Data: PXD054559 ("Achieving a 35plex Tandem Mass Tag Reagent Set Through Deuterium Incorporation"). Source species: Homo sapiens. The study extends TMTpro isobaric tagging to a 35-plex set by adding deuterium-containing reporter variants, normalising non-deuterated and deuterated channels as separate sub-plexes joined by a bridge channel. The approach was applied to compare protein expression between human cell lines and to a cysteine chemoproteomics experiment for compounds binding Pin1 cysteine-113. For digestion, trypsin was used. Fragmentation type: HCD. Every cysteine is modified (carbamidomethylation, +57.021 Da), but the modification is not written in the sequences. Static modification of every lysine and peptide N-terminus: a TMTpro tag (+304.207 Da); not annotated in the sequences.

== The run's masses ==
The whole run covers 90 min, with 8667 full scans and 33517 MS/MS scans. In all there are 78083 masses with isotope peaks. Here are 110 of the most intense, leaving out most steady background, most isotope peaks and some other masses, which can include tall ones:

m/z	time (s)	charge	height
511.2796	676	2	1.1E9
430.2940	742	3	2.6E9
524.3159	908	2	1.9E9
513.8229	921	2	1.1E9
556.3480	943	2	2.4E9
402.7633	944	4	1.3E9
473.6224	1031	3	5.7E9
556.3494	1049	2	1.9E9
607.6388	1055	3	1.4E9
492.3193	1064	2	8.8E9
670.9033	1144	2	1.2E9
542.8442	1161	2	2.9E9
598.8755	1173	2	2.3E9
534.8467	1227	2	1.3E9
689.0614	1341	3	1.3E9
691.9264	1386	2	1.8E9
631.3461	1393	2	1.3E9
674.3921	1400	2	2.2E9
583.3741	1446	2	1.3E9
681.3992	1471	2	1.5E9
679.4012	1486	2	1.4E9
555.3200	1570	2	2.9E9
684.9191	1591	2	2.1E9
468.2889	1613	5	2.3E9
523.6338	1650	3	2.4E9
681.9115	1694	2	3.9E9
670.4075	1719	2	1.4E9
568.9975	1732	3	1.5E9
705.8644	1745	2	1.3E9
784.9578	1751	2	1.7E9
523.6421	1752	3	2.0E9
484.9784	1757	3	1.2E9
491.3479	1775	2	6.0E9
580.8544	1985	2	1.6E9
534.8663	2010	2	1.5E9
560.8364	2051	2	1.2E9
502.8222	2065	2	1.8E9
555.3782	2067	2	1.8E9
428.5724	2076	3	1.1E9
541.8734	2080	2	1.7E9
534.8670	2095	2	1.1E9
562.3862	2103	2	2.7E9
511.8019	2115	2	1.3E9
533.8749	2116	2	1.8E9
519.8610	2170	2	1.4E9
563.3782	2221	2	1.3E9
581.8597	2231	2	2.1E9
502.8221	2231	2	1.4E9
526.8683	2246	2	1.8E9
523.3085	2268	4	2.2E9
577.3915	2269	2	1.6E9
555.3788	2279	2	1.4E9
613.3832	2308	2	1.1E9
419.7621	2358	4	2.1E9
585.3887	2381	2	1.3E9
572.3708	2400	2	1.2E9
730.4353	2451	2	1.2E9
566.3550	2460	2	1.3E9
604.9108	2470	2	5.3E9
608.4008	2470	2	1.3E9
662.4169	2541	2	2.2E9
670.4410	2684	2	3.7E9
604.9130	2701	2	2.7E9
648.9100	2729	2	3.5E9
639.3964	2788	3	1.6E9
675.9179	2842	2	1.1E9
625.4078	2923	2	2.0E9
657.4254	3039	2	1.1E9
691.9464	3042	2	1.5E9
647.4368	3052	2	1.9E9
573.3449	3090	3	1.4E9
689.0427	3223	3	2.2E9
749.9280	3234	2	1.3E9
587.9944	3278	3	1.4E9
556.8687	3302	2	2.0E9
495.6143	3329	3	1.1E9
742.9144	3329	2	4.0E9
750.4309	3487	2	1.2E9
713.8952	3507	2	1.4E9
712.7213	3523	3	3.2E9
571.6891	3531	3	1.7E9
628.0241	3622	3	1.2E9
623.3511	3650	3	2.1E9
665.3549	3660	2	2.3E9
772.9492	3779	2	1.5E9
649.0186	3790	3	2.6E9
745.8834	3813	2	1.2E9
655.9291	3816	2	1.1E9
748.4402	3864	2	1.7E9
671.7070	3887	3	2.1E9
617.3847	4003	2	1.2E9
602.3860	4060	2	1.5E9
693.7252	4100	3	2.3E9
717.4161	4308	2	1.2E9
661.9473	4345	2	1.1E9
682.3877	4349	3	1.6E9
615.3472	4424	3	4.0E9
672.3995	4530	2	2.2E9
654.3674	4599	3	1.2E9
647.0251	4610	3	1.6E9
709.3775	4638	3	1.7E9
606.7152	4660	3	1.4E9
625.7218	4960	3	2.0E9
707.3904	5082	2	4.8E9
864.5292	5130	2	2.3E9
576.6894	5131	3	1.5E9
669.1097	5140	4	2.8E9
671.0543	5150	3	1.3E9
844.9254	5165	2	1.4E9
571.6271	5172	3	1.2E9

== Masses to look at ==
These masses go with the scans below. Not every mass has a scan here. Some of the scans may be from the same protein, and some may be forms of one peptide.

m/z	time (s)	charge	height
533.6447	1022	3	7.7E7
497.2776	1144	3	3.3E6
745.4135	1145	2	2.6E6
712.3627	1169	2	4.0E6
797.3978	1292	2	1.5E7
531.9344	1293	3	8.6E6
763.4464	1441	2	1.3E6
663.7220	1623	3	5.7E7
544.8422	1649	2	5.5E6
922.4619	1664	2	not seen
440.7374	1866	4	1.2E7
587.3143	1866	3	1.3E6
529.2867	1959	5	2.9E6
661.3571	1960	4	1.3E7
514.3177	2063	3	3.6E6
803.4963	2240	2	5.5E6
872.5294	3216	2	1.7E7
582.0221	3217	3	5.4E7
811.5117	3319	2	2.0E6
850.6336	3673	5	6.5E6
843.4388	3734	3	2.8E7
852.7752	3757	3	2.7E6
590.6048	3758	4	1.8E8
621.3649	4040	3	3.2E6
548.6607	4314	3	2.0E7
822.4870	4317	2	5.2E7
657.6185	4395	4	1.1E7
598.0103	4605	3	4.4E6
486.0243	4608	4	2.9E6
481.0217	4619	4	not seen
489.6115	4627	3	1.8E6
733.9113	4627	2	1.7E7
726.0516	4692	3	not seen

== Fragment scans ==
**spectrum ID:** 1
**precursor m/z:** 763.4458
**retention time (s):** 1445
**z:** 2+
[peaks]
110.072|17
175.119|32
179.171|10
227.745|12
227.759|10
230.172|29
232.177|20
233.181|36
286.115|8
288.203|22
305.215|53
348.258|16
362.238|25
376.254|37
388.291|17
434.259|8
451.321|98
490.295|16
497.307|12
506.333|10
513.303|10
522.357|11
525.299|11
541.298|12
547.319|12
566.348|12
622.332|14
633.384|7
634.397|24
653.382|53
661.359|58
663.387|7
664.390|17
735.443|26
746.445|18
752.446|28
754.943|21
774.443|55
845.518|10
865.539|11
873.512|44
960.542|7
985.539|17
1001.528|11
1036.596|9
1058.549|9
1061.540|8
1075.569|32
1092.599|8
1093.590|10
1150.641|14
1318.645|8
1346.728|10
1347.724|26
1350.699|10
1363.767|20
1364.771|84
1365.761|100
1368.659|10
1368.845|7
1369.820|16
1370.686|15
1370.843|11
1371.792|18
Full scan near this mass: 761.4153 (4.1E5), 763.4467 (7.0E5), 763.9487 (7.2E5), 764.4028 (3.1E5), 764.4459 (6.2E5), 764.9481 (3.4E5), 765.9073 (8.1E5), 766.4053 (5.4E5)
Explained peaks: 286.12 [internal-NGN] | 305.22 [tag ion] | 348.26 [a1] | 376.25 [b1] | 451.32 [y1] | 490.30 [b2] | 547.32 [b3] | 566.35 [y2] | 653.38 [y3] | 661.36 [b4] | 746.45 [a5] | 752.45 [y4] | 754.94 [prec-17^2] | 774.44 [b5] | 845.52 [a6] | 865.54 [y5] | 873.51 [b6] | 960.54 [b7] | 1036.60 [y7] | 1058.55 [b8-17] | 1075.57 [b8] | 1150.64 [y8]
Best candidate: ANGNLVSDK
Certainty: 0.99
Protein: Protein mono-ADP-ribosyltransferase PARP14 (PARP14, Q460N5)

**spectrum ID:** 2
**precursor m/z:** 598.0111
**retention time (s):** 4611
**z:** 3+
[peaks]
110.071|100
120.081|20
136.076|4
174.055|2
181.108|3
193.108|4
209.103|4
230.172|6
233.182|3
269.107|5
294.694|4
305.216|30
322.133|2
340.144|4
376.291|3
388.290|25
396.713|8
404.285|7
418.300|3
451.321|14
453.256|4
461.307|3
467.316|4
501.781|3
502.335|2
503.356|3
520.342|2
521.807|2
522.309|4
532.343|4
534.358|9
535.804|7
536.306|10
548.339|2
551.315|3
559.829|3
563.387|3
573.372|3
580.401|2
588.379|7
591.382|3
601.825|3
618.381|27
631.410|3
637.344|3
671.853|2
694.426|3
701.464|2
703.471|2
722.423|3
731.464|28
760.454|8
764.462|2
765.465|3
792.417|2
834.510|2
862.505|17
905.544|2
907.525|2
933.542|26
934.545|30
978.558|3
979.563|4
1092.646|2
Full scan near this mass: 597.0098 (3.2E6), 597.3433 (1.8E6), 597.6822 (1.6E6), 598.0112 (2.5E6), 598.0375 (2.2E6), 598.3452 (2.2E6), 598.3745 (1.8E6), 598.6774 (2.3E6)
Explained peaks: 110.07 [imm(H)] | 181.11 [internal-AH-28] | 209.10 [internal-AH] | 269.11 [internal-HM] | 305.22 [tag ion] | 340.14 [internal-MAH] | 376.29 [a1] | 404.29 [b1] | 451.32 [y1] | 502.34 [y2-18] | 503.36 [b2] | 520.34 [y2] | 535.80 [b7^2] | 573.37 [y3-18] | 591.38 [y3] | 618.38 [b3] | 703.47 [a4] | 722.42 [y4] | 731.46 [b4] | 834.51 [a5] | 862.51 [b5] | 905.54 [a6] | 933.54 [b6] | 934.55 [b6 isotope]
Best candidate: VVDLMAHMAS(-h2o)K
Certainty: 0.90
Protein: Glyceraldehyde-3-phosphate dehydrogenase (GAPDH, P04406)

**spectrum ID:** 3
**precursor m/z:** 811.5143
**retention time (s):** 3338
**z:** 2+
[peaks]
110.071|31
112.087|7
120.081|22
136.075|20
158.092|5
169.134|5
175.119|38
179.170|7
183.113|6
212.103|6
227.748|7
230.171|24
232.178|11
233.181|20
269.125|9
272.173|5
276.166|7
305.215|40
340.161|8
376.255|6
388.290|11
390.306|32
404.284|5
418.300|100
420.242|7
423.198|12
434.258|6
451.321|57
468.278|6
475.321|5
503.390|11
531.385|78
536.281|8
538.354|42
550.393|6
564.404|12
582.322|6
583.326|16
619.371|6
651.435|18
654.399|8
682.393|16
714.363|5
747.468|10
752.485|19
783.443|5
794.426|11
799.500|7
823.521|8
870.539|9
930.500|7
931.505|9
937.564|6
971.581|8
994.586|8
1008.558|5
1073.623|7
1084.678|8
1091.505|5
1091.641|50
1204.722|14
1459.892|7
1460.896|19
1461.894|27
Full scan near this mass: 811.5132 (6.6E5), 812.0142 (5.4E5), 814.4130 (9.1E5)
Explained peaks: 269.13 [internal-PGN] | 305.22 [tag ion] | 340.16 [internal-PGNA] | 390.31 [a1] | 418.30 [b1] | 451.32 [y1] | 503.39 [a2] | 531.39 [b2] | 538.35 [y2] | 651.44 [y3] | 752.49 [y4] | 799.50 [b5] | 823.52 [y5] | 870.54 [b6] | 937.56 [y6] | 971.58 [b7] | 994.59 [y7] | 1073.62 [y8-18] | 1084.68 [b8] | 1091.64 [y8] | 1204.72 [y9]
Best candidate: LLPGNATISK
Certainty: 0.99
Protein: Protein mono-ADP-ribosyltransferase PARP14 (PARP14, Q460N5)

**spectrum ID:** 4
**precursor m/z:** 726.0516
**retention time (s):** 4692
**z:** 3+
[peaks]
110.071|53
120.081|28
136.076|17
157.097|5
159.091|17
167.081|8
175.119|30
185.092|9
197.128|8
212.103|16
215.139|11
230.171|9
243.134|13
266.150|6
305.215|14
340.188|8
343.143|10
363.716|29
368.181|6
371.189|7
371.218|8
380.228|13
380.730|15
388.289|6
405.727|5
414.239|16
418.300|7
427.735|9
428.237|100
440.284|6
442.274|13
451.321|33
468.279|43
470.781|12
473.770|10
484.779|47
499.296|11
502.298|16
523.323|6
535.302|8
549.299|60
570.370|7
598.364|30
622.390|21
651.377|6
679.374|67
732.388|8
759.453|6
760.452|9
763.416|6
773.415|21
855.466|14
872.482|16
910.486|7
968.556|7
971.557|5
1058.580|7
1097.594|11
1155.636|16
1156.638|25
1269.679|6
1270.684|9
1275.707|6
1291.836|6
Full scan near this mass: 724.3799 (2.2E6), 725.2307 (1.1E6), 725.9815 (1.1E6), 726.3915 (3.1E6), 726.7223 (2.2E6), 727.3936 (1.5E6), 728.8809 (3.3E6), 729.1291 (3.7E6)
Explained peaks: 136.08 [imm(Y)] | 175.12 [y1] | 305.22 [tag ion] | 343.14 [internal-NPM] | 371.19 [internal-VGVD] | 428.24 [y8-17^2] | 440.28 [a1] | 468.28 [b1] | 502.30 [y4] | 651.38 [a3] | 679.37 [b3] | 773.42 [y7] | 872.48 [y8] | 971.56 [y9] | 1058.58 [y10] | 1155.64 [y11] | 1269.68 [y12]
Best candidate: YPNPMNPSVVGVDVLDR
Certainty: 0.99
Protein: PRELI domain containing protein 3B (PRELID3B, Q9Y3B1)

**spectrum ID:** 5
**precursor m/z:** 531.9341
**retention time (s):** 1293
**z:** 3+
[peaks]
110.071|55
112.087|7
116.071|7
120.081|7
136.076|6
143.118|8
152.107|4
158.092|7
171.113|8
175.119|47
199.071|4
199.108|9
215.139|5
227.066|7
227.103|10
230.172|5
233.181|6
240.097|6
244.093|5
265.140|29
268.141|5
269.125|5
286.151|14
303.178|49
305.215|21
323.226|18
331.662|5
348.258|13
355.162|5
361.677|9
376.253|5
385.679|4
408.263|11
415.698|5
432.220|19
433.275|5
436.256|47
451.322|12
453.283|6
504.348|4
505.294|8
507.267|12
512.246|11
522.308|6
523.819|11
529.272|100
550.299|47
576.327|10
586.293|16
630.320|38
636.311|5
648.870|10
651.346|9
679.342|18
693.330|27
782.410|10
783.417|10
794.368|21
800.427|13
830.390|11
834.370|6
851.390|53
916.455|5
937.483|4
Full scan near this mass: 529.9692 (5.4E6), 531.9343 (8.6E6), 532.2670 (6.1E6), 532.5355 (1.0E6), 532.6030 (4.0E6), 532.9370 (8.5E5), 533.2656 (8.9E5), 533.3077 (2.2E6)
Explained peaks: 112.09 [imm(R-17)] | 143.12 [internal-GL-28] | 158.09 [y1-17] | 171.11 [internal-GL] | 175.12 [y1] | 199.11 [internal-TP] | 215.14 [internal-LT] | 227.10 [internal-PE] | 244.09 [internal-NE] | 265.14 [y4^2] | 286.15 [y2-17] | 303.18 [y2] | 305.22 [tag ion] | 355.16 [internal-PEQ] | 408.26 [a1] | 432.22 [y3] | 436.26 [b1] | 512.25 [y4-17] | 522.31 [a2] | 529.27 [y4] | 550.30 [b2] | 630.32 [y5] | 651.35 [a3] | 679.34 [b3] | 782.41 [y7-18] | 794.37 [b4] | 800.43 [y7] | 834.37 [b5-17] | 851.39 [b5]
Best candidate: MNEDGLTPEQR
Certainty: 0.99
Protein: Visinin-like protein 1 (VSNL1, P62760)

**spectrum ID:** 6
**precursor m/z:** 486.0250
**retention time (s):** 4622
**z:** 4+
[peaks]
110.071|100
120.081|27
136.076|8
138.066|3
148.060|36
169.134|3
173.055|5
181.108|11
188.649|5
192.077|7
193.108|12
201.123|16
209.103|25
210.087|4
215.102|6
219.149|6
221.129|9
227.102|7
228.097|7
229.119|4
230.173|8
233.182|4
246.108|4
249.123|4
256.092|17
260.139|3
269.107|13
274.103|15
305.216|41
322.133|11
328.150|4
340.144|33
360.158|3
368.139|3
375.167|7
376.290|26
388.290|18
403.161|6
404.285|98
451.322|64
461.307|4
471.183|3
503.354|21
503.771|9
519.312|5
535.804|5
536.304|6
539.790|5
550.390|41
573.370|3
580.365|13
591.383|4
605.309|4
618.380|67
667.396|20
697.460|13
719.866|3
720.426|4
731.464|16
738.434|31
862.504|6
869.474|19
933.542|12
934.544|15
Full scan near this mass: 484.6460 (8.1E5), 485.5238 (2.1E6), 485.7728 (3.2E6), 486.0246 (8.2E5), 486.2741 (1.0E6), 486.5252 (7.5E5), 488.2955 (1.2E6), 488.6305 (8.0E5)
Explained peaks: 110.07 [imm(H)] | 148.06 [y1] | 181.11 [internal-AH-28] | 201.12 [internal-DL-28] | 209.10 [internal-AH] | 215.10 [internal-VD] | 229.12 [internal-DL] | 269.11 [internal-HM] | 305.22 [tag ion] | 340.14 [internal-MAH] | 360.16 [internal-DLM] | 376.29 [a1] | 404.29 [b1] | 471.18 [internal-MAHM] | 503.35 [b2] | 503.77 [y6^2] | 535.80 [b7^2] | 536.30 [b7^2 isotope] | 573.37 [internal-ASK-18] | 580.37 [y2] | 591.38 [internal-ASK] | 618.38 [b3] | 667.40 [y3] | 720.43 [y4-18] | 731.46 [b4] | 738.43 [y4] | 862.50 [b5] | 869.47 [y5] | 933.54 [b6] | 934.54 [b6 isotope]
Best candidate: VVDLMAHMASKE via the M+2 peak
Certainty: 0.99
Protein: Glyceraldehyde-3-phosphate dehydrogenase (GAPDH, P04406)

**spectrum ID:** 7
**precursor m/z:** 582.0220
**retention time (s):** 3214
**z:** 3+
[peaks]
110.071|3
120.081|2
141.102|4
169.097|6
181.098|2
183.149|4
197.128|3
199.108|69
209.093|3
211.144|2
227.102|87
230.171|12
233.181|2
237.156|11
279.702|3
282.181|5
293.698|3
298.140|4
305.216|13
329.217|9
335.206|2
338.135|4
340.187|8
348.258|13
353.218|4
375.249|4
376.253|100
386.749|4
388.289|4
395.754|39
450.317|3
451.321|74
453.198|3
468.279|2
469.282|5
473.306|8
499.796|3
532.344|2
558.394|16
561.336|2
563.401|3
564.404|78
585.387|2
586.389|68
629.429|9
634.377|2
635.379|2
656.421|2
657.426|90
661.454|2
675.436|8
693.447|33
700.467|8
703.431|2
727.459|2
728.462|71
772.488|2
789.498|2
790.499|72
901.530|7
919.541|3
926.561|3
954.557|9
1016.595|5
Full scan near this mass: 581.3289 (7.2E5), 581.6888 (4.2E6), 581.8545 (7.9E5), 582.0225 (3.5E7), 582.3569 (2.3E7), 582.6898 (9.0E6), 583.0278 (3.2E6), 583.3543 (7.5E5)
Explained peaks: 141.10 [internal-AP-28] | 169.10 [internal-AP] | 183.15 [internal-PI-28] | 199.11 [internal-PE-28] | 209.09 [internal-PE-18] | 211.14 [internal-PI] | 227.10 [internal-PE] | 282.18 [internal-PIA] | 298.14 [internal-APE] | 305.22 [tag ion] | 340.19 [internal-PEL] | 348.26 [a1] | 353.22 [internal-PIAA] | 376.25 [b1] | 386.75 [y4-18^2] | 395.75 [y4^2] | 451.32 [y1] | 453.20 [internal-PEPE] | 473.31 [b2] | 499.80 [y6-18^2] | 558.39 [a3] | 564.40 [y2] | 586.39 [b3] | 629.43 [a4] | 657.43 [b4] | 675.44 [y3-18] | 693.45 [y3] | 700.47 [a5] | 728.46 [b5] | 772.49 [y4-18] | 790.50 [y4] | 901.53 [y5-18] | 919.54 [y5] | 926.56 [a7] | 954.56 [b7] | 1016.60 [y6]
Best candidate: APIAAPEPELK
Certainty: 0.99
Protein: Protein 4.1 (EPB41, P11171)

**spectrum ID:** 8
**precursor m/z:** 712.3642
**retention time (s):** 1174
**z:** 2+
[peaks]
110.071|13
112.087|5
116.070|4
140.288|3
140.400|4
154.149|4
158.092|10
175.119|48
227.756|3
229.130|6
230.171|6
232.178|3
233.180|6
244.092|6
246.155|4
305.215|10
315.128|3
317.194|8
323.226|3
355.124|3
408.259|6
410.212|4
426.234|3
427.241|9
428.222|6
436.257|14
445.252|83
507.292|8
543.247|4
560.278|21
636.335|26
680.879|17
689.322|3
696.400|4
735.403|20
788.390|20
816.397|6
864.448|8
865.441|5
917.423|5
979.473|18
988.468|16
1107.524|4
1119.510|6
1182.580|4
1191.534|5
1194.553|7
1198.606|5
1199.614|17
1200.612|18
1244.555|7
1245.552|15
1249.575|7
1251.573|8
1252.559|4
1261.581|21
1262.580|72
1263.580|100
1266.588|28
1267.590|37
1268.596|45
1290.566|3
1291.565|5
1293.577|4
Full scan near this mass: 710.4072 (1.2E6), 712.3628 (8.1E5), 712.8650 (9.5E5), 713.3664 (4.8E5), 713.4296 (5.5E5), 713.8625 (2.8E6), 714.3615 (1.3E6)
Explained peaks: 112.09 [imm(R-17)] | 158.09 [y1-17] | 175.12 [y1] | 229.13 [y2-17] | 246.16 [y2] | 305.22 [tag ion] | 315.13 [internal-DQA] | 317.19 [y3] | 408.26 [a1] | 427.24 [y4-18] | 428.22 [y4-17] | 436.26 [b1] | 445.25 [y4] | 507.29 [b2] | 543.25 [y5-17] | 560.28 [y5] | 636.34 [b3] | 689.32 [y6] | 735.40 [b4] | 788.39 [y7] | 864.45 [b5] | 979.47 [b6] | 988.47 [y9] | 1107.52 [b7]
Best candidate: MAEVEDQAAR
Certainty: 0.99
Protein: ATP-dependent RNA helicase DDX42 (DDX42, Q86XP3)

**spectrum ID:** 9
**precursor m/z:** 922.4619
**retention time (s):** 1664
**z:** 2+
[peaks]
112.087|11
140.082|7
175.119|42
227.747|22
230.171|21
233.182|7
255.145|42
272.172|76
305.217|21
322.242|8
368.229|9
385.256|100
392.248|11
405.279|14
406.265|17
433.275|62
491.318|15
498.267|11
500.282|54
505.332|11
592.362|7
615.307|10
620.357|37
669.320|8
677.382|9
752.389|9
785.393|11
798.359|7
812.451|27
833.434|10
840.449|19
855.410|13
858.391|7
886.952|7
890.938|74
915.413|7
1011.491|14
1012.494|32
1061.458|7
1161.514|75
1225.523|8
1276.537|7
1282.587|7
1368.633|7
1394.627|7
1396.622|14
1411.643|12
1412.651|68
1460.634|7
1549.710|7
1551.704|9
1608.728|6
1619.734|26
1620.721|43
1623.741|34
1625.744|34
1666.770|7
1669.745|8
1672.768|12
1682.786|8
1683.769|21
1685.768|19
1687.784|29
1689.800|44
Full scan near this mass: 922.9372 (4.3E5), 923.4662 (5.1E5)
Explained peaks: 112.09 [imm(R-17)] | 175.12 [y1] | 255.15 [y2-17] | 272.17 [y2] | 305.22 [tag ion] | 405.28 [a1] | 433.28 [b1] | 498.27 [y4] | 785.39 [y6] | 833.43 [b5] | 1011.49 [y8] | 1394.63 [y12-17] | 1411.64 [y12]
Best candidate: QPSSEPEWTPEPR
Certainty: 0.99
Protein: Protein PRRC2B (PRRC2B, Q5JSZ5)

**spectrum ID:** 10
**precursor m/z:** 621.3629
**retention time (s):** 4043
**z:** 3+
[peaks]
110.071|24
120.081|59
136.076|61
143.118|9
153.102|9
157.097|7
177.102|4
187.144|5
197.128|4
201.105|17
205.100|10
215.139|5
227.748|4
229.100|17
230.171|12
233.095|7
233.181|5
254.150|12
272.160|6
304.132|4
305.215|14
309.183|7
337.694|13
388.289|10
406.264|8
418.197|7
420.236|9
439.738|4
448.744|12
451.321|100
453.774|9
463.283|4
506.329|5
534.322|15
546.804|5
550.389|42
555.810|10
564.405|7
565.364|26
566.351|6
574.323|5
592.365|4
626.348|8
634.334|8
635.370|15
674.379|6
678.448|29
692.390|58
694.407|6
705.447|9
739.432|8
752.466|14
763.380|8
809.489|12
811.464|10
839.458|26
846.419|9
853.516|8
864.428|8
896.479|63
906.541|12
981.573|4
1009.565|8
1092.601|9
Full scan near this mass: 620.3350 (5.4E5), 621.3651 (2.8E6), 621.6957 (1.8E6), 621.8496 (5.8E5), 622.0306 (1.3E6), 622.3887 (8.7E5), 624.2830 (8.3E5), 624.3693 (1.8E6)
Explained peaks: 120.08 [imm(F)] | 187.14 [internal-LT-28] | 197.13 [internal-LT-18] | 205.10 [internal-TM-28] | 215.14 [internal-LT] | 233.10 [internal-TM] | 254.15 [internal-GLT-18] | 272.16 [internal-GLT] | 304.13 [internal-TMA] | 305.22 [tag ion] | 406.26 [b1] | 451.32 [y1] | 463.28 [b2] | 506.33 [a3] | 534.32 [b3] | 550.39 [y2] | 635.37 [b4] | 674.38 [b5-18] | 692.39 [b5] | 752.47 [y4] | 811.46 [a6] | 839.46 [b6] | 853.52 [y5] | 896.48 [b7] | 981.57 [a8] | 1009.57 [b8] | 1092.60 [b9-18]
Best candidate: TGATGFGLTMAVK
Certainty: 0.99
Protein: Isoform 3 of Zinc finger CCCH-type antiviral protein 1 (ZC3HAV1, Q7Z2W4-3)

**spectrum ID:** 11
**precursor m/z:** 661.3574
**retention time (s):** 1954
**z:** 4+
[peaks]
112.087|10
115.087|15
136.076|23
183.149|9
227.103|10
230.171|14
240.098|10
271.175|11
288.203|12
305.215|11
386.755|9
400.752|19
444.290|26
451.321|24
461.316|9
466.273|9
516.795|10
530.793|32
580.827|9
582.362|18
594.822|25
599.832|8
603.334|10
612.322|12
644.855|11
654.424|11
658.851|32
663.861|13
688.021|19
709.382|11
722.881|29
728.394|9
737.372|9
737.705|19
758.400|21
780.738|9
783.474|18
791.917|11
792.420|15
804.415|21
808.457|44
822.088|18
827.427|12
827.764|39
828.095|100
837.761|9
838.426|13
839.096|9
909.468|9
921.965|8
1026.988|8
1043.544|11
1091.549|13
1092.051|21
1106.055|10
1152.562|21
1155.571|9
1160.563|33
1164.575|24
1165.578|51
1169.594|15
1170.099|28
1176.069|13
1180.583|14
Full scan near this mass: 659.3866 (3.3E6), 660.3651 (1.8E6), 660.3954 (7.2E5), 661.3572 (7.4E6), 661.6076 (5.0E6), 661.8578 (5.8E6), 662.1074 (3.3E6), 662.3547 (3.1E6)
Explained peaks: 112.09 [imm(R-17)] | 136.08 [imm(Y)] | 271.18 [b2-17^2] | 305.22 [tag ion] | 400.75 [b4^2] | 451.32 [y1] | 461.32 [b1] | 466.27 [b5^2] | 530.79 [b6^2] | 582.36 [y2] | 594.82 [b7^2] | 599.83 [y7^2] | 612.32 [b12^3] | 654.42 [b3-17] | 658.85 [b8^2] | 663.86 [y8^2] | 722.88 [b9^2] | 758.40 [b10^2] | 783.47 [b4-17] | 791.92 [y10^2] | 792.42 [y10^2 isotope] | 808.46 [y4] | 909.47 [b12-17^2] | 921.97 [y12^2] | 1043.54 [b6-17] | 1091.55 [y15^2] | 1092.05 [y15^2 isotope]
Best candidate: RPLEMEQQQAYRPEMK
Certainty: 0.99
Protein: Heterogeneous nuclear ribonucleoprotein U-like protein 1 (HNRNPUL1, Q9BUJ2)

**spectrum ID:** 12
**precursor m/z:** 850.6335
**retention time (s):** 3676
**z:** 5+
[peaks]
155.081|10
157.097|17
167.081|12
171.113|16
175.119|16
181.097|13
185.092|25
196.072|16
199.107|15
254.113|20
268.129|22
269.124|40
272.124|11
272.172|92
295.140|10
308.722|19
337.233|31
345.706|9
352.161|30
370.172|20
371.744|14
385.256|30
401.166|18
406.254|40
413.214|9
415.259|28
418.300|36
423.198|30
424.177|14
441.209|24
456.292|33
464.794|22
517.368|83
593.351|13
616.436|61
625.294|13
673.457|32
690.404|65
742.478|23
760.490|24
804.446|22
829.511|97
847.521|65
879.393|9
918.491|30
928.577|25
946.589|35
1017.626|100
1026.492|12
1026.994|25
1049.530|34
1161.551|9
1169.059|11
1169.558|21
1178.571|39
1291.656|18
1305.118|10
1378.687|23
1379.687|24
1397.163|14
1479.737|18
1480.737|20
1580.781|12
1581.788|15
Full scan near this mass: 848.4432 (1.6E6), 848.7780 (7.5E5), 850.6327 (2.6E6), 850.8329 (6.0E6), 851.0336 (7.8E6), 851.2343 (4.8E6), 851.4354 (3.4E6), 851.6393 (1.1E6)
Explained peaks: 155.08 [internal-PG] | 157.10 [internal-VG] | 167.08 [internal-PS-18] | 171.11 [internal-VA] | 175.12 [y1] | 181.10 [internal-PT-18] | 185.09 [internal-PS] | 199.11 [internal-PT] | 254.11 [internal-SPS-18] | 269.12 [internal-PGN] | 272.12 [internal-SPS] | 272.17 [y2] | 345.71 [y6^2] | 370.17 [internal-PGNT] | 385.26 [y3] | 401.17 [internal-PTSD] | 418.30 [b1] | 441.21 [internal-PGNTA] | 456.29 [y4] | 517.37 [b2] | 593.35 [y5] | 616.44 [b3] | 673.46 [b4] | 690.40 [y6] | 742.48 [b5-18] | 760.49 [b5] | 804.45 [y7] | 829.51 [b6-18] | 847.52 [b6] | 918.49 [y8] | 928.58 [b7-18] | 946.59 [b7] | 1017.63 [b8] | 1026.49 [y19^2] | 1026.99 [y19^2 isotope] | 1049.53 [y9] | 1161.55 [y10-17] | 1169.06 [y22^2] | 1169.56 [y22^2 isotope] | 1178.57 [y10] | 1291.66 [y11] | 1378.69 [y12] | 1379.69 [y12 isotope] | 1479.74 [y13] | 1480.74 [y13 isotope] | 1580.78 [y14] | 1581.79 [y14 isotope]
Best candidate: IVVGSSVAPGNTAPSPSSPTSPTSDATTSLEMNNPHAIPR
Certainty: 0.99
Protein: Protein numb homolog (NUMB, P49757)

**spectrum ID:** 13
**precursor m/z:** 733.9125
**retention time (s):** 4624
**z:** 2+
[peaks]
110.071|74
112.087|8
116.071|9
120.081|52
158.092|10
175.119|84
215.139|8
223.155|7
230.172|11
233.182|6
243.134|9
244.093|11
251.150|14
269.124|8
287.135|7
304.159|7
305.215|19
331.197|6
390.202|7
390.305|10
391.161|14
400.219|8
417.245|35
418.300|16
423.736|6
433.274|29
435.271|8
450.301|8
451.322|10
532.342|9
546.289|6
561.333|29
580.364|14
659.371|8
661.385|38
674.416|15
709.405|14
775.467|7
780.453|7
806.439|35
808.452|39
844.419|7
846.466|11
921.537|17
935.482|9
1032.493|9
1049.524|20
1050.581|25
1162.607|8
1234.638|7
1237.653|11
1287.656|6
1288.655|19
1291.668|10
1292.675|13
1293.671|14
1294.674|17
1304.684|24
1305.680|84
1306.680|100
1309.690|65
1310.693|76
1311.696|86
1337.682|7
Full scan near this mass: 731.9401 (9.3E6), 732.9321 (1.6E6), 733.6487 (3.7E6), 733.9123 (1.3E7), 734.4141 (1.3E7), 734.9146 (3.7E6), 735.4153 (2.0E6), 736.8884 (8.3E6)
Explained peaks: 112.09 [imm(R-17)] | 120.08 [imm(F)] | 158.09 [y1-17] | 175.12 [y1] | 287.14 [y2-17] | 304.16 [y2] | 305.22 [tag ion] | 390.20 [internal-EFL] | 390.31 [a1] | 391.16 [internal-NEF] | 400.22 [y3-17] | 417.25 [y3] | 418.30 [b1] | 532.34 [b2] | 546.29 [y4] | 659.37 [y5] | 661.39 [b3] | 780.45 [a4] | 806.44 [y6] | 808.45 [b4] | 921.54 [b5] | 935.48 [y7] | 1032.49 [y8-17] | 1049.52 [y8] | 1050.58 [b6]
Best candidate: LNEFLELER
Certainty: 0.99
Protein: Cytospin-B (SPECC1, Q5M775)

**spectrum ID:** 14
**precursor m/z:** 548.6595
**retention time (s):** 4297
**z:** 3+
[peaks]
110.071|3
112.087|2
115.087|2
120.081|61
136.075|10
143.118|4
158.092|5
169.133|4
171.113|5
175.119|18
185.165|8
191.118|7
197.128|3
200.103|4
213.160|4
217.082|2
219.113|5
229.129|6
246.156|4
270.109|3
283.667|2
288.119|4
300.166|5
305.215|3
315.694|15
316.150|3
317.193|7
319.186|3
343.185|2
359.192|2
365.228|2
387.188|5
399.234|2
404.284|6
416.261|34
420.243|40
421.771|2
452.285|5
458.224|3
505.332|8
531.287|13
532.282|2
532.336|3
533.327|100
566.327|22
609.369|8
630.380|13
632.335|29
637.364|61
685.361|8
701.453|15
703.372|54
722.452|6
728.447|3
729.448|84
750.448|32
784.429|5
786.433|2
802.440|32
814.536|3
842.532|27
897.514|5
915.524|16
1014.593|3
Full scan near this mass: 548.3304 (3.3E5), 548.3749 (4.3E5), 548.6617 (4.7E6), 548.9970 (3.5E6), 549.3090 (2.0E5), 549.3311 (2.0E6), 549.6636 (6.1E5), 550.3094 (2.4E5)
Explained peaks: 112.09 [imm(R-17)] | 143.12 [internal-VA-28] | 158.09 [y1-17] | 169.13 [internal-PV-28] | 171.11 [internal-VA] | 175.12 [y1] | 185.17 [internal-VL-28] | 197.13 [internal-PV] | 213.16 [internal-VL] | 217.08 [internal-TD] | 229.13 [y2-17] | 246.16 [y2] | 270.11 [internal-ATD-18] | 288.12 [internal-ATD] | 300.17 [y3-17] | 305.22 [tag ion] | 316.15 [internal-TDV] | 317.19 [y3] | 343.19 [y7-18^2] | 387.19 [internal-VATD] | 399.23 [y4-17] | 416.26 [y4] | 420.24 [b1] | 505.33 [a2] | 531.29 [y5] | 533.33 [b2] | 630.38 [b3] | 632.34 [y6] | 685.36 [y7-18] | 701.45 [a4] | 703.37 [y7] | 729.45 [b4] | 784.43 [y8-18] | 802.44 [y8] | 814.54 [a5] | 842.53 [b5] | 897.51 [y9-18] | 915.52 [y9] | 1014.59 [y10]
Best candidate: DIPVLVATDVAAR
Certainty: 0.99
Protein: ATP-dependent RNA helicase DDX42 (DDX42, Q86XP3)

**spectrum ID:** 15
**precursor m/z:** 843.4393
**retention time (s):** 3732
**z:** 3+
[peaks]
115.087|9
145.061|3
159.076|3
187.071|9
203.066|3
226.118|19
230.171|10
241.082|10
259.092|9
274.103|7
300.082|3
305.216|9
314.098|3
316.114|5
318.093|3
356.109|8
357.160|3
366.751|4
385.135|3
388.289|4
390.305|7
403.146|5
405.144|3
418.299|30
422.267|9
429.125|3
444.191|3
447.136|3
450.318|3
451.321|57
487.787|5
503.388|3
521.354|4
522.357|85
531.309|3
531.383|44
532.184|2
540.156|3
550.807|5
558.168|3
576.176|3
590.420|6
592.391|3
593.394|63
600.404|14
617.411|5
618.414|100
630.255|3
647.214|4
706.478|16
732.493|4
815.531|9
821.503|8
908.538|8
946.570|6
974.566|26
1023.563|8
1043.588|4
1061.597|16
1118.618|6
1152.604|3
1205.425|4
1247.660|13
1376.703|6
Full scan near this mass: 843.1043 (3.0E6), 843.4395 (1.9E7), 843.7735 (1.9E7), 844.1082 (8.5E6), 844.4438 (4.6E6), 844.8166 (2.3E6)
Explained peaks: 145.06 [internal-SG] | 159.08 [internal-GE-28] | 187.07 [internal-GE] | 203.07 [internal-DS] | 226.12 [internal-PQ] | 241.08 [internal-EE-18] | 259.09 [internal-EE] | 274.10 [internal-SGE] | 300.08 [internal-DSD-18] | 305.22 [tag ion] | 316.11 [internal-GEE] | 318.09 [internal-DSD] | 357.16 [internal-PQM] | 390.31 [a1] | 403.15 [internal-SGEE] | 405.14 [internal-MSGE] | 418.30 [b1] | 444.19 [internal-SPQM] | 447.14 [internal-EDSD] | 451.32 [y1] | 503.39 [a2] | 522.36 [y2] | 531.38 [b2] | 590.42 [a3] | 593.39 [y3] | 600.40 [b3-18] | 618.41 [b3] | 630.26 [internal-PQMSGE] | 706.48 [y4] | 821.50 [y5] | 908.54 [y6] | 946.57 [a6] | 974.57 [b6] | 1023.56 [y7] | 1043.59 [b7-18] | 1061.60 [b7] | 1118.62 [b8] | 1152.60 [y8] | 1247.66 [b9] | 1376.70 [b10]
Best candidate: LLSPQMSGEEEDSDLAAK
Certainty: 0.99
Protein: Huntingtin (HTT, P42858)

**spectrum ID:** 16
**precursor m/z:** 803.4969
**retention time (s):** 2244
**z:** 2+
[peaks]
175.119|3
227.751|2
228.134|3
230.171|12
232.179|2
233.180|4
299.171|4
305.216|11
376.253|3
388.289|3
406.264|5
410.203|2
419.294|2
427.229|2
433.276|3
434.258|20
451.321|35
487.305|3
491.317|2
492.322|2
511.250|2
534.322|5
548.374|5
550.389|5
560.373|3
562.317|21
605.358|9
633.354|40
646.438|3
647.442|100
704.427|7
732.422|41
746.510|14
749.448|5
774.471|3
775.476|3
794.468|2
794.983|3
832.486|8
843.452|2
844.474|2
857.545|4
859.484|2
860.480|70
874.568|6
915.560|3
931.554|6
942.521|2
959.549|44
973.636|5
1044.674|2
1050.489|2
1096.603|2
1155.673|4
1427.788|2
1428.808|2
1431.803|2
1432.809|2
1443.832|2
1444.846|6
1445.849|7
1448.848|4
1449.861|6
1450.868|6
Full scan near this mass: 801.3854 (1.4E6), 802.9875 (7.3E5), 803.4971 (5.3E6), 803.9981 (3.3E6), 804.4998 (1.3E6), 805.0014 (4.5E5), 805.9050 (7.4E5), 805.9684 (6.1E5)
Explained peaks: 228.13 [internal-VQ] | 299.17 [internal-QAV] | 305.22 [tag ion] | 406.26 [a1] | 427.23 [internal-QAVQ] | 434.26 [b1] | 451.32 [y1] | 534.32 [a2] | 550.39 [y2] | 562.32 [b2] | 605.36 [a3] | 633.35 [b3] | 647.44 [y3] | 704.43 [a4] | 732.42 [b4] | 746.51 [y4] | 794.98 [prec-17^2] | 832.49 [a5] | 843.45 [b5-17] | 857.55 [y5-17] | 860.48 [b5] | 874.57 [y5] | 931.55 [a6] | 942.52 [b6-17] | 959.55 [b6] | 973.64 [y6] | 1044.67 [y7] | 1155.67 [b8]
Best candidate: EQAVQVPVK
Certainty: 0.99
Protein: Protein PRRC2B (PRRC2B, Q5JSZ5)

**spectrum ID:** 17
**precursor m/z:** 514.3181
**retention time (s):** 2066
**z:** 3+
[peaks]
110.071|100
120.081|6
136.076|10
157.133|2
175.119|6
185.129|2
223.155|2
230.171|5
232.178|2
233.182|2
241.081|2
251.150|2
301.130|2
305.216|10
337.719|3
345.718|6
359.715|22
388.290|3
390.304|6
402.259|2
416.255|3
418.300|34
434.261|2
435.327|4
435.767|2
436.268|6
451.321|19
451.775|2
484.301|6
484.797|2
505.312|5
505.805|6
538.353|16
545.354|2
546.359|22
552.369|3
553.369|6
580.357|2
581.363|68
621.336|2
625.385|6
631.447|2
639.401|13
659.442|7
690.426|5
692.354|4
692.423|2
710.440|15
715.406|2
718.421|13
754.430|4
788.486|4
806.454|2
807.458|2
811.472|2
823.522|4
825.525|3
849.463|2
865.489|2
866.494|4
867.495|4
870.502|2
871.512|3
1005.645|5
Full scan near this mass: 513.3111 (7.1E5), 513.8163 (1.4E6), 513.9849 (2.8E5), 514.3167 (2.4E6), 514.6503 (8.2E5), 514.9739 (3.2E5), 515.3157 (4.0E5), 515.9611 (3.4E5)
Explained peaks: 110.07 [imm(H)] | 136.08 [imm(Y)] | 157.13 [internal-LA-28] | 185.13 [internal-LA] | 223.16 [internal-HL-28] | 251.15 [internal-HL] | 301.13 [internal-YH] | 305.22 [tag ion] | 359.72 [b3^2] | 390.30 [a1] | 416.26 [b4^2] | 418.30 [b1] | 451.32 [y1] | 451.78 [b5^2] | 538.35 [y2] | 553.37 [a2] | 581.36 [b2] | 639.40 [y3] | 690.43 [a3] | 692.42 [y4-18] | 710.44 [y4] | 718.42 [b3] | 823.52 [y5]
Best candidate: IYHLATSK
Certainty: 0.99
Protein: Breast cancer type 2 susceptibility protein (BRCA2, P51587)

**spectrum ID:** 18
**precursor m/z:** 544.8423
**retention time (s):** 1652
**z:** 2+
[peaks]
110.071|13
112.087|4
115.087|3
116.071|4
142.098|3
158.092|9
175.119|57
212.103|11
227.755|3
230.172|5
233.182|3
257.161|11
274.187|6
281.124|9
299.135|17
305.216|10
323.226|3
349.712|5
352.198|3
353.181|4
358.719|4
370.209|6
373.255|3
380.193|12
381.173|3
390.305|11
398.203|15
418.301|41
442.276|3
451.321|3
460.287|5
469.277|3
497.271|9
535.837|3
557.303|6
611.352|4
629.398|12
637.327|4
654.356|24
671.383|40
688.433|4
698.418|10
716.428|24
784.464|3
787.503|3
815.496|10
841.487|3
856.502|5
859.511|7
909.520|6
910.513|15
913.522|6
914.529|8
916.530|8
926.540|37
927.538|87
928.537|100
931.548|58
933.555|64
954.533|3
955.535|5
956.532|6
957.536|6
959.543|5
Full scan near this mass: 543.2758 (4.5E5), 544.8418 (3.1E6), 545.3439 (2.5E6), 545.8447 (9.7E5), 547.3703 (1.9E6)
Explained peaks: 112.09 [imm(R-17)] | 158.09 [y1-17] | 175.12 [y1] | 257.16 [y2-17] | 274.19 [y2] | 281.12 [internal-PNS-18] | 299.14 [internal-PNS] | 305.22 [tag ion] | 373.26 [y3] | 390.31 [a1] | 398.20 [internal-PNSV] | 418.30 [b1] | 442.28 [y4-18] | 460.29 [y4] | 497.27 [internal-PNSVV] | 535.84 [prec-18^2] | 557.30 [y5-17] | 629.40 [b3] | 654.36 [y6-17] | 671.38 [y6] | 688.43 [a4] | 698.42 [b4-18] | 716.43 [b4] | 787.50 [a5] | 815.50 [b5]
Best candidate: LPNSVVR
Certainty: 0.99
Protein: Proteasome activator complex subunit 4 (PSME4, Q14997)

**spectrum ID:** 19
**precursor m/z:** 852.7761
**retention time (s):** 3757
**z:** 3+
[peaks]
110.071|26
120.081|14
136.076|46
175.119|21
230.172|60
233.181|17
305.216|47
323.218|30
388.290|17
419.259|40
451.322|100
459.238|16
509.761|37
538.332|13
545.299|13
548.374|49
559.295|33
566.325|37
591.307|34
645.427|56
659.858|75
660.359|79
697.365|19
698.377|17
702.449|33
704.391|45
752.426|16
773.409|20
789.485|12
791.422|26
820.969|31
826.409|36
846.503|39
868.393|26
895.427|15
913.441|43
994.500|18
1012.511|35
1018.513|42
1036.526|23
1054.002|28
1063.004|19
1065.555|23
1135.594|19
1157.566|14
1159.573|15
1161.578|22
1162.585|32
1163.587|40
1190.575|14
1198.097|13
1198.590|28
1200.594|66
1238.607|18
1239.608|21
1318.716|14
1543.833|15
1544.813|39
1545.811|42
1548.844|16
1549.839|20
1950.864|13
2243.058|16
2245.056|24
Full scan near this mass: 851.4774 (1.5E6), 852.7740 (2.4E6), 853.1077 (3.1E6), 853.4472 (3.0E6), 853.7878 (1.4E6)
Explained peaks: 120.08 [imm(F)] | 305.22 [tag ion] | 419.26 [b1] | 451.32 [y1] | 538.33 [a2] | 566.33 [b2] | 659.86 [y8^2] | 660.36 [y8^2 isotope] | 697.37 [b3] | 752.43 [y3] | 826.41 [b4] | 895.43 [b5-18] | 913.44 [b5] | 994.50 [b6-18] | 1012.51 [b6] | 1065.56 [y6] | 1238.61 [b8] | 1239.61 [b8 isotope] | 1318.72 [y8] | 1544.81 [y10] | 1545.81 [y10 isotope]
Best candidate: NFMESVPEPRPSEWDK
Certainty: 0.99
Protein: Protein 4.1 (EPB41, P11171)

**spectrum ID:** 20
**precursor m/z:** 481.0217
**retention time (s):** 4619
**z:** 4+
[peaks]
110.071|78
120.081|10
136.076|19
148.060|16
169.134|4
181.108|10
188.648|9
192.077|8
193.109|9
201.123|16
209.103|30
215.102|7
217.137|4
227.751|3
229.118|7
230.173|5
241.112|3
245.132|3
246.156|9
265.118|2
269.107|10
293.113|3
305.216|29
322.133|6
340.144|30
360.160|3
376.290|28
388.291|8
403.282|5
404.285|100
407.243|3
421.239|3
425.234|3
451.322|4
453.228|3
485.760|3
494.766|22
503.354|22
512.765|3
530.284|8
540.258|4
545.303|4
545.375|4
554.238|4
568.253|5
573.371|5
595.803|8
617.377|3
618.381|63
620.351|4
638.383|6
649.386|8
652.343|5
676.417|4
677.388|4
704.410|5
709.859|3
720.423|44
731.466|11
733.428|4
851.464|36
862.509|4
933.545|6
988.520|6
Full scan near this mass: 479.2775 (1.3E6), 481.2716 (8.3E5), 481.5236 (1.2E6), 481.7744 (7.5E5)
Against scan 2, this peptide measures about 129.05 Da heavier. Shared peaks include that scan's b1, b2, b3, b4, b5 and b6. Moved by the same mass: that scan's y2 to 649.39 (y3 here), y3 to 720.42 (y4 here), y4 to 851.46 (y5 here).
Explained peaks: 110.07 [imm(H)] | 148.06 [y1] | 181.11 [internal-AH-28] | 201.12 [internal-DL-28] | 209.10 [internal-AH] | 215.10 [internal-VD] | 217.14 [internal-LM-28] | 229.12 [internal-DL] | 241.11 [internal-HM-28] | 245.13 [internal-LM] | 269.11 [internal-HM] | 305.22 [tag ion] | 340.14 [internal-MAH] | 360.16 [internal-DLM] | 376.29 [a1] | 404.29 [b1] | 453.23 [internal-LMAH] | 485.76 [y6-18^2] | 494.77 [y6^2] | 503.35 [b2] | 530.28 [y7^2] | 573.37 [internal-AS(-h2o)K] | 595.80 [y8^2] | 618.38 [b3] | 649.39 [y3] | 652.34 [y9^2] | 704.41 [internal-MAS(-h2o)K] | 709.86 [y10^2] | 720.42 [y4] | 731.47 [b4] | 851.46 [y5] | 862.51 [b5] | 933.55 [b6] | 988.52 [y6]
Best candidate: VVDLMAHMAS(-h2o)KE
Certainty: 0.85
Protein: Glyceraldehyde-3-phosphate dehydrogenase (GAPDH, P04406)

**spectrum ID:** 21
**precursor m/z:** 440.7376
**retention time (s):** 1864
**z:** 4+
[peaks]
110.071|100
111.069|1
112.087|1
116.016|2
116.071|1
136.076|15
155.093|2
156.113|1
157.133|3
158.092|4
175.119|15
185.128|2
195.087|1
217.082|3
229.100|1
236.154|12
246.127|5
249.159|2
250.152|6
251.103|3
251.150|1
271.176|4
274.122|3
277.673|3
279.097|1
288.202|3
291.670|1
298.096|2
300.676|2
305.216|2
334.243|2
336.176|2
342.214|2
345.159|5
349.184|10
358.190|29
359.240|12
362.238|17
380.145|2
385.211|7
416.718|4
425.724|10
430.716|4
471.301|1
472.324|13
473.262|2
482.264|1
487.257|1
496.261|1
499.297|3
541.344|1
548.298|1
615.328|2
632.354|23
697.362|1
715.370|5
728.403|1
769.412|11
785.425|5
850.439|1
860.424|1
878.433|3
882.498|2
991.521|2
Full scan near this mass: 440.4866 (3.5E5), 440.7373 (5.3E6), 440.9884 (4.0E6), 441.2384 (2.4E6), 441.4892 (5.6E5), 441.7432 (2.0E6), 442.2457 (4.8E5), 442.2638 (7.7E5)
Explained peaks: 110.07 [imm(H)] | 112.09 [imm(R-17)] | 136.08 [imm(Y)] | 157.13 [internal-LA-28] | 158.09 [y1-17] | 175.12 [y1] | 185.13 [internal-LA] | 217.08 [internal-TD] | 246.13 [internal-CL-28] | 250.15 [b2^2] | 251.10 [internal-DY-28] | 251.15 [internal-IH] | 271.18 [y2-17] | 274.12 [internal-CL] | 279.10 [internal-DY] | 288.20 [y2] | 291.67 [b3-18^2] | 298.10 [internal-HC] | 300.68 [b3^2] | 305.22 [tag ion] | 334.24 [a1] | 342.21 [y3-17] | 345.16 [internal-CLA] | 349.18 [b4-18^2] | 358.19 [b4^2] | 359.24 [y3] | 362.24 [b1] | 380.15 [internal-TDY] | 385.21 [y6^2] | 430.72 [b5-18^2] | 471.30 [a2] | 472.32 [y4] | 487.26 [b6-18^2] | 496.26 [b6^2] | 499.30 [b2] | 615.33 [y5-17] | 632.35 [y5] | 697.36 [b4-18] | 715.37 [b4] | 769.41 [y6] | 850.44 [a5] | 860.42 [b5-18] | 878.43 [b5] | 882.50 [y7] | 991.52 [b6]
Best candidate: GHTDYIHCLALR
Certainty: 0.99
Protein: THO complex subunit 6 (THOC6, Q86W42)

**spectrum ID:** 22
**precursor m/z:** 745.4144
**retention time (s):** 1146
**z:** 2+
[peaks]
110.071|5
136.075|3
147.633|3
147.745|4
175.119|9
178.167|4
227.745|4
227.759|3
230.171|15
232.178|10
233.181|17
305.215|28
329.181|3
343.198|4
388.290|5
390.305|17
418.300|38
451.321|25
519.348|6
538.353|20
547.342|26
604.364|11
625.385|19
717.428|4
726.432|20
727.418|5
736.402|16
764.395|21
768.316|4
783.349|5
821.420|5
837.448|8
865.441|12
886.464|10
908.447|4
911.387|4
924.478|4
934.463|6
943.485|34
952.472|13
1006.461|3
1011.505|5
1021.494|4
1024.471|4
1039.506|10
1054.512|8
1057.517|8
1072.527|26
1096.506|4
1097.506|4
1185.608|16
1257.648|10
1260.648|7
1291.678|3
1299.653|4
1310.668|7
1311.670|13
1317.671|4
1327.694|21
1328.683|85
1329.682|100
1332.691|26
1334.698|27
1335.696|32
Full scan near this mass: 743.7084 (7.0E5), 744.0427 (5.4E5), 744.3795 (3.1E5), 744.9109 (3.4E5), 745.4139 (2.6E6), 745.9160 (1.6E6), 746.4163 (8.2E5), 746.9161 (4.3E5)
Explained peaks: 305.22 [tag ion] | 390.31 [a1] | 418.30 [b1] | 451.32 [y1] | 519.35 [a2] | 538.35 [y2] | 547.34 [b2] | 604.36 [b3] | 625.39 [y3] | 726.43 [y4] | 736.40 [prec-18^2] | 764.40 [b4] | 837.45 [a5] | 865.44 [b5] | 886.46 [y5] | 924.48 [a6] | 934.46 [b6-18] | 943.49 [y6] | 952.47 [b6] | 1011.51 [a7] | 1021.49 [b7-18] | 1039.51 [b7] | 1054.51 [y7-18] | 1072.53 [y7]
Best candidate: LEGCTSSK
Certainty: 0.99
Protein: Shootin-1 (SHTN1, A0MZ66)

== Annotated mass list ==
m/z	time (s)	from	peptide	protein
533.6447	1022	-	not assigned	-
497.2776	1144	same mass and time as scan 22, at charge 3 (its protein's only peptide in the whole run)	LEGCTSSK	SHTN1 (rests on one peptide)
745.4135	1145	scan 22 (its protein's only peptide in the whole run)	LEGCTSSK	SHTN1 (rests on one peptide)
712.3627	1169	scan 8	MAEVEDQAAR	DDX42
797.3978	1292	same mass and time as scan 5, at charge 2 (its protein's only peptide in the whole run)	MNEDGLTPEQR	VSNL1 (rests on one peptide)
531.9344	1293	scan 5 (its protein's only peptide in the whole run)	MNEDGLTPEQR	VSNL1 (rests on one peptide)
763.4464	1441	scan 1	ANGNLVSDK	PARP14
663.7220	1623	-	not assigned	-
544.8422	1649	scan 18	LPNSVVR	PSME4
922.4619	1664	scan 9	QPSSEPEWTPEPR	PRRC2B
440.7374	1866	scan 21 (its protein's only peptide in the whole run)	GHTDYIHCLALR	THOC6 (rests on one peptide)
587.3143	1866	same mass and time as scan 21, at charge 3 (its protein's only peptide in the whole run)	GHTDYIHCLALR	THOC6 (rests on one peptide)
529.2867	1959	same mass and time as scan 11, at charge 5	RPLEMEQQQAYRPEMK	HNRNPUL1
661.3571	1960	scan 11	RPLEMEQQQAYRPEMK	HNRNPUL1
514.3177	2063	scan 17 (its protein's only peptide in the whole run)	IYHLATSK	BRCA2 (rests on one peptide)
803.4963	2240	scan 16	EQAVQVPVK	PRRC2B
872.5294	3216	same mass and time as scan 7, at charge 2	APIAAPEPELK	EPB41
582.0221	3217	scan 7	APIAAPEPELK	EPB41
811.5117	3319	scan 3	LLPGNATISK	PARP14
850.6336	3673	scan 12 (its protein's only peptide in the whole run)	IVVGSSVAPGNTAPSPSSPTSPTSDATTSLEMNNPHAIPR	NUMB (rests on one peptide)
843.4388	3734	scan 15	LLSPQMSGEEEDSDLAAK	HTT
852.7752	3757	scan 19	NFMESVPEPRPSEWDK	EPB41
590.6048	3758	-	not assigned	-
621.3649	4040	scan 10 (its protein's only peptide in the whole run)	TGATGFGLTMAVK	ZC3HAV1 (rests on one peptide)
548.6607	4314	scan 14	DIPVLVATDVAAR	DDX42
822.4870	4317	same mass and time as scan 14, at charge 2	DIPVLVATDVAAR	DDX42
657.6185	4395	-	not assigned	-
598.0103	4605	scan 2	VVDLMAHMAS(-h2o)K	GAPDH
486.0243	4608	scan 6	VVDLMAHMASKE via the M+2 peak	GAPDH
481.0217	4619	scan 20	VVDLMAHMAS(-h2o)KE	GAPDH
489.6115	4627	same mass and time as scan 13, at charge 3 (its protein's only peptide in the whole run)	LNEFLELER	SPECC1 (rests on one peptide)
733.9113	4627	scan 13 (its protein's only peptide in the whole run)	LNEFLELER	SPECC1 (rests on one peptide)
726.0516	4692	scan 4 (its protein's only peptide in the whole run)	YPNPMNPSVVGVDVLDR	PRELID3B (rests on one peptide)

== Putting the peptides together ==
- Scans 1 and 3: 2 peptides of Protein mono-ADP-ribosyltransferase PARP14 (PARP14, Q460N5). These scans cover residues 859-868 and 1190-1198 of its 1801 residues.
- Scans 2, 6 and 20: 2 peptides of Glyceraldehyde-3-phosphate dehydrogenase (GAPDH, P04406). These scans cover residues 324-335 of its 335 residues.
- Scans 7 and 19: 2 peptides of Protein 4.1 (EPB41, P11171). These scans cover residues 130-140 and 691-706 of its 864 residues.
- Scans 8 and 14: 2 peptides of ATP-dependent RNA helicase DDX42 (DDX42, Q86XP3). These scans cover residues 120-129 and 548-560 of its 938 residues.
- Scans 9 and 16: 2 peptides of Protein PRRC2B (PRRC2B, Q5JSZ5). These scans cover residues 911-923 and 1582-1590 of its 2229 residues.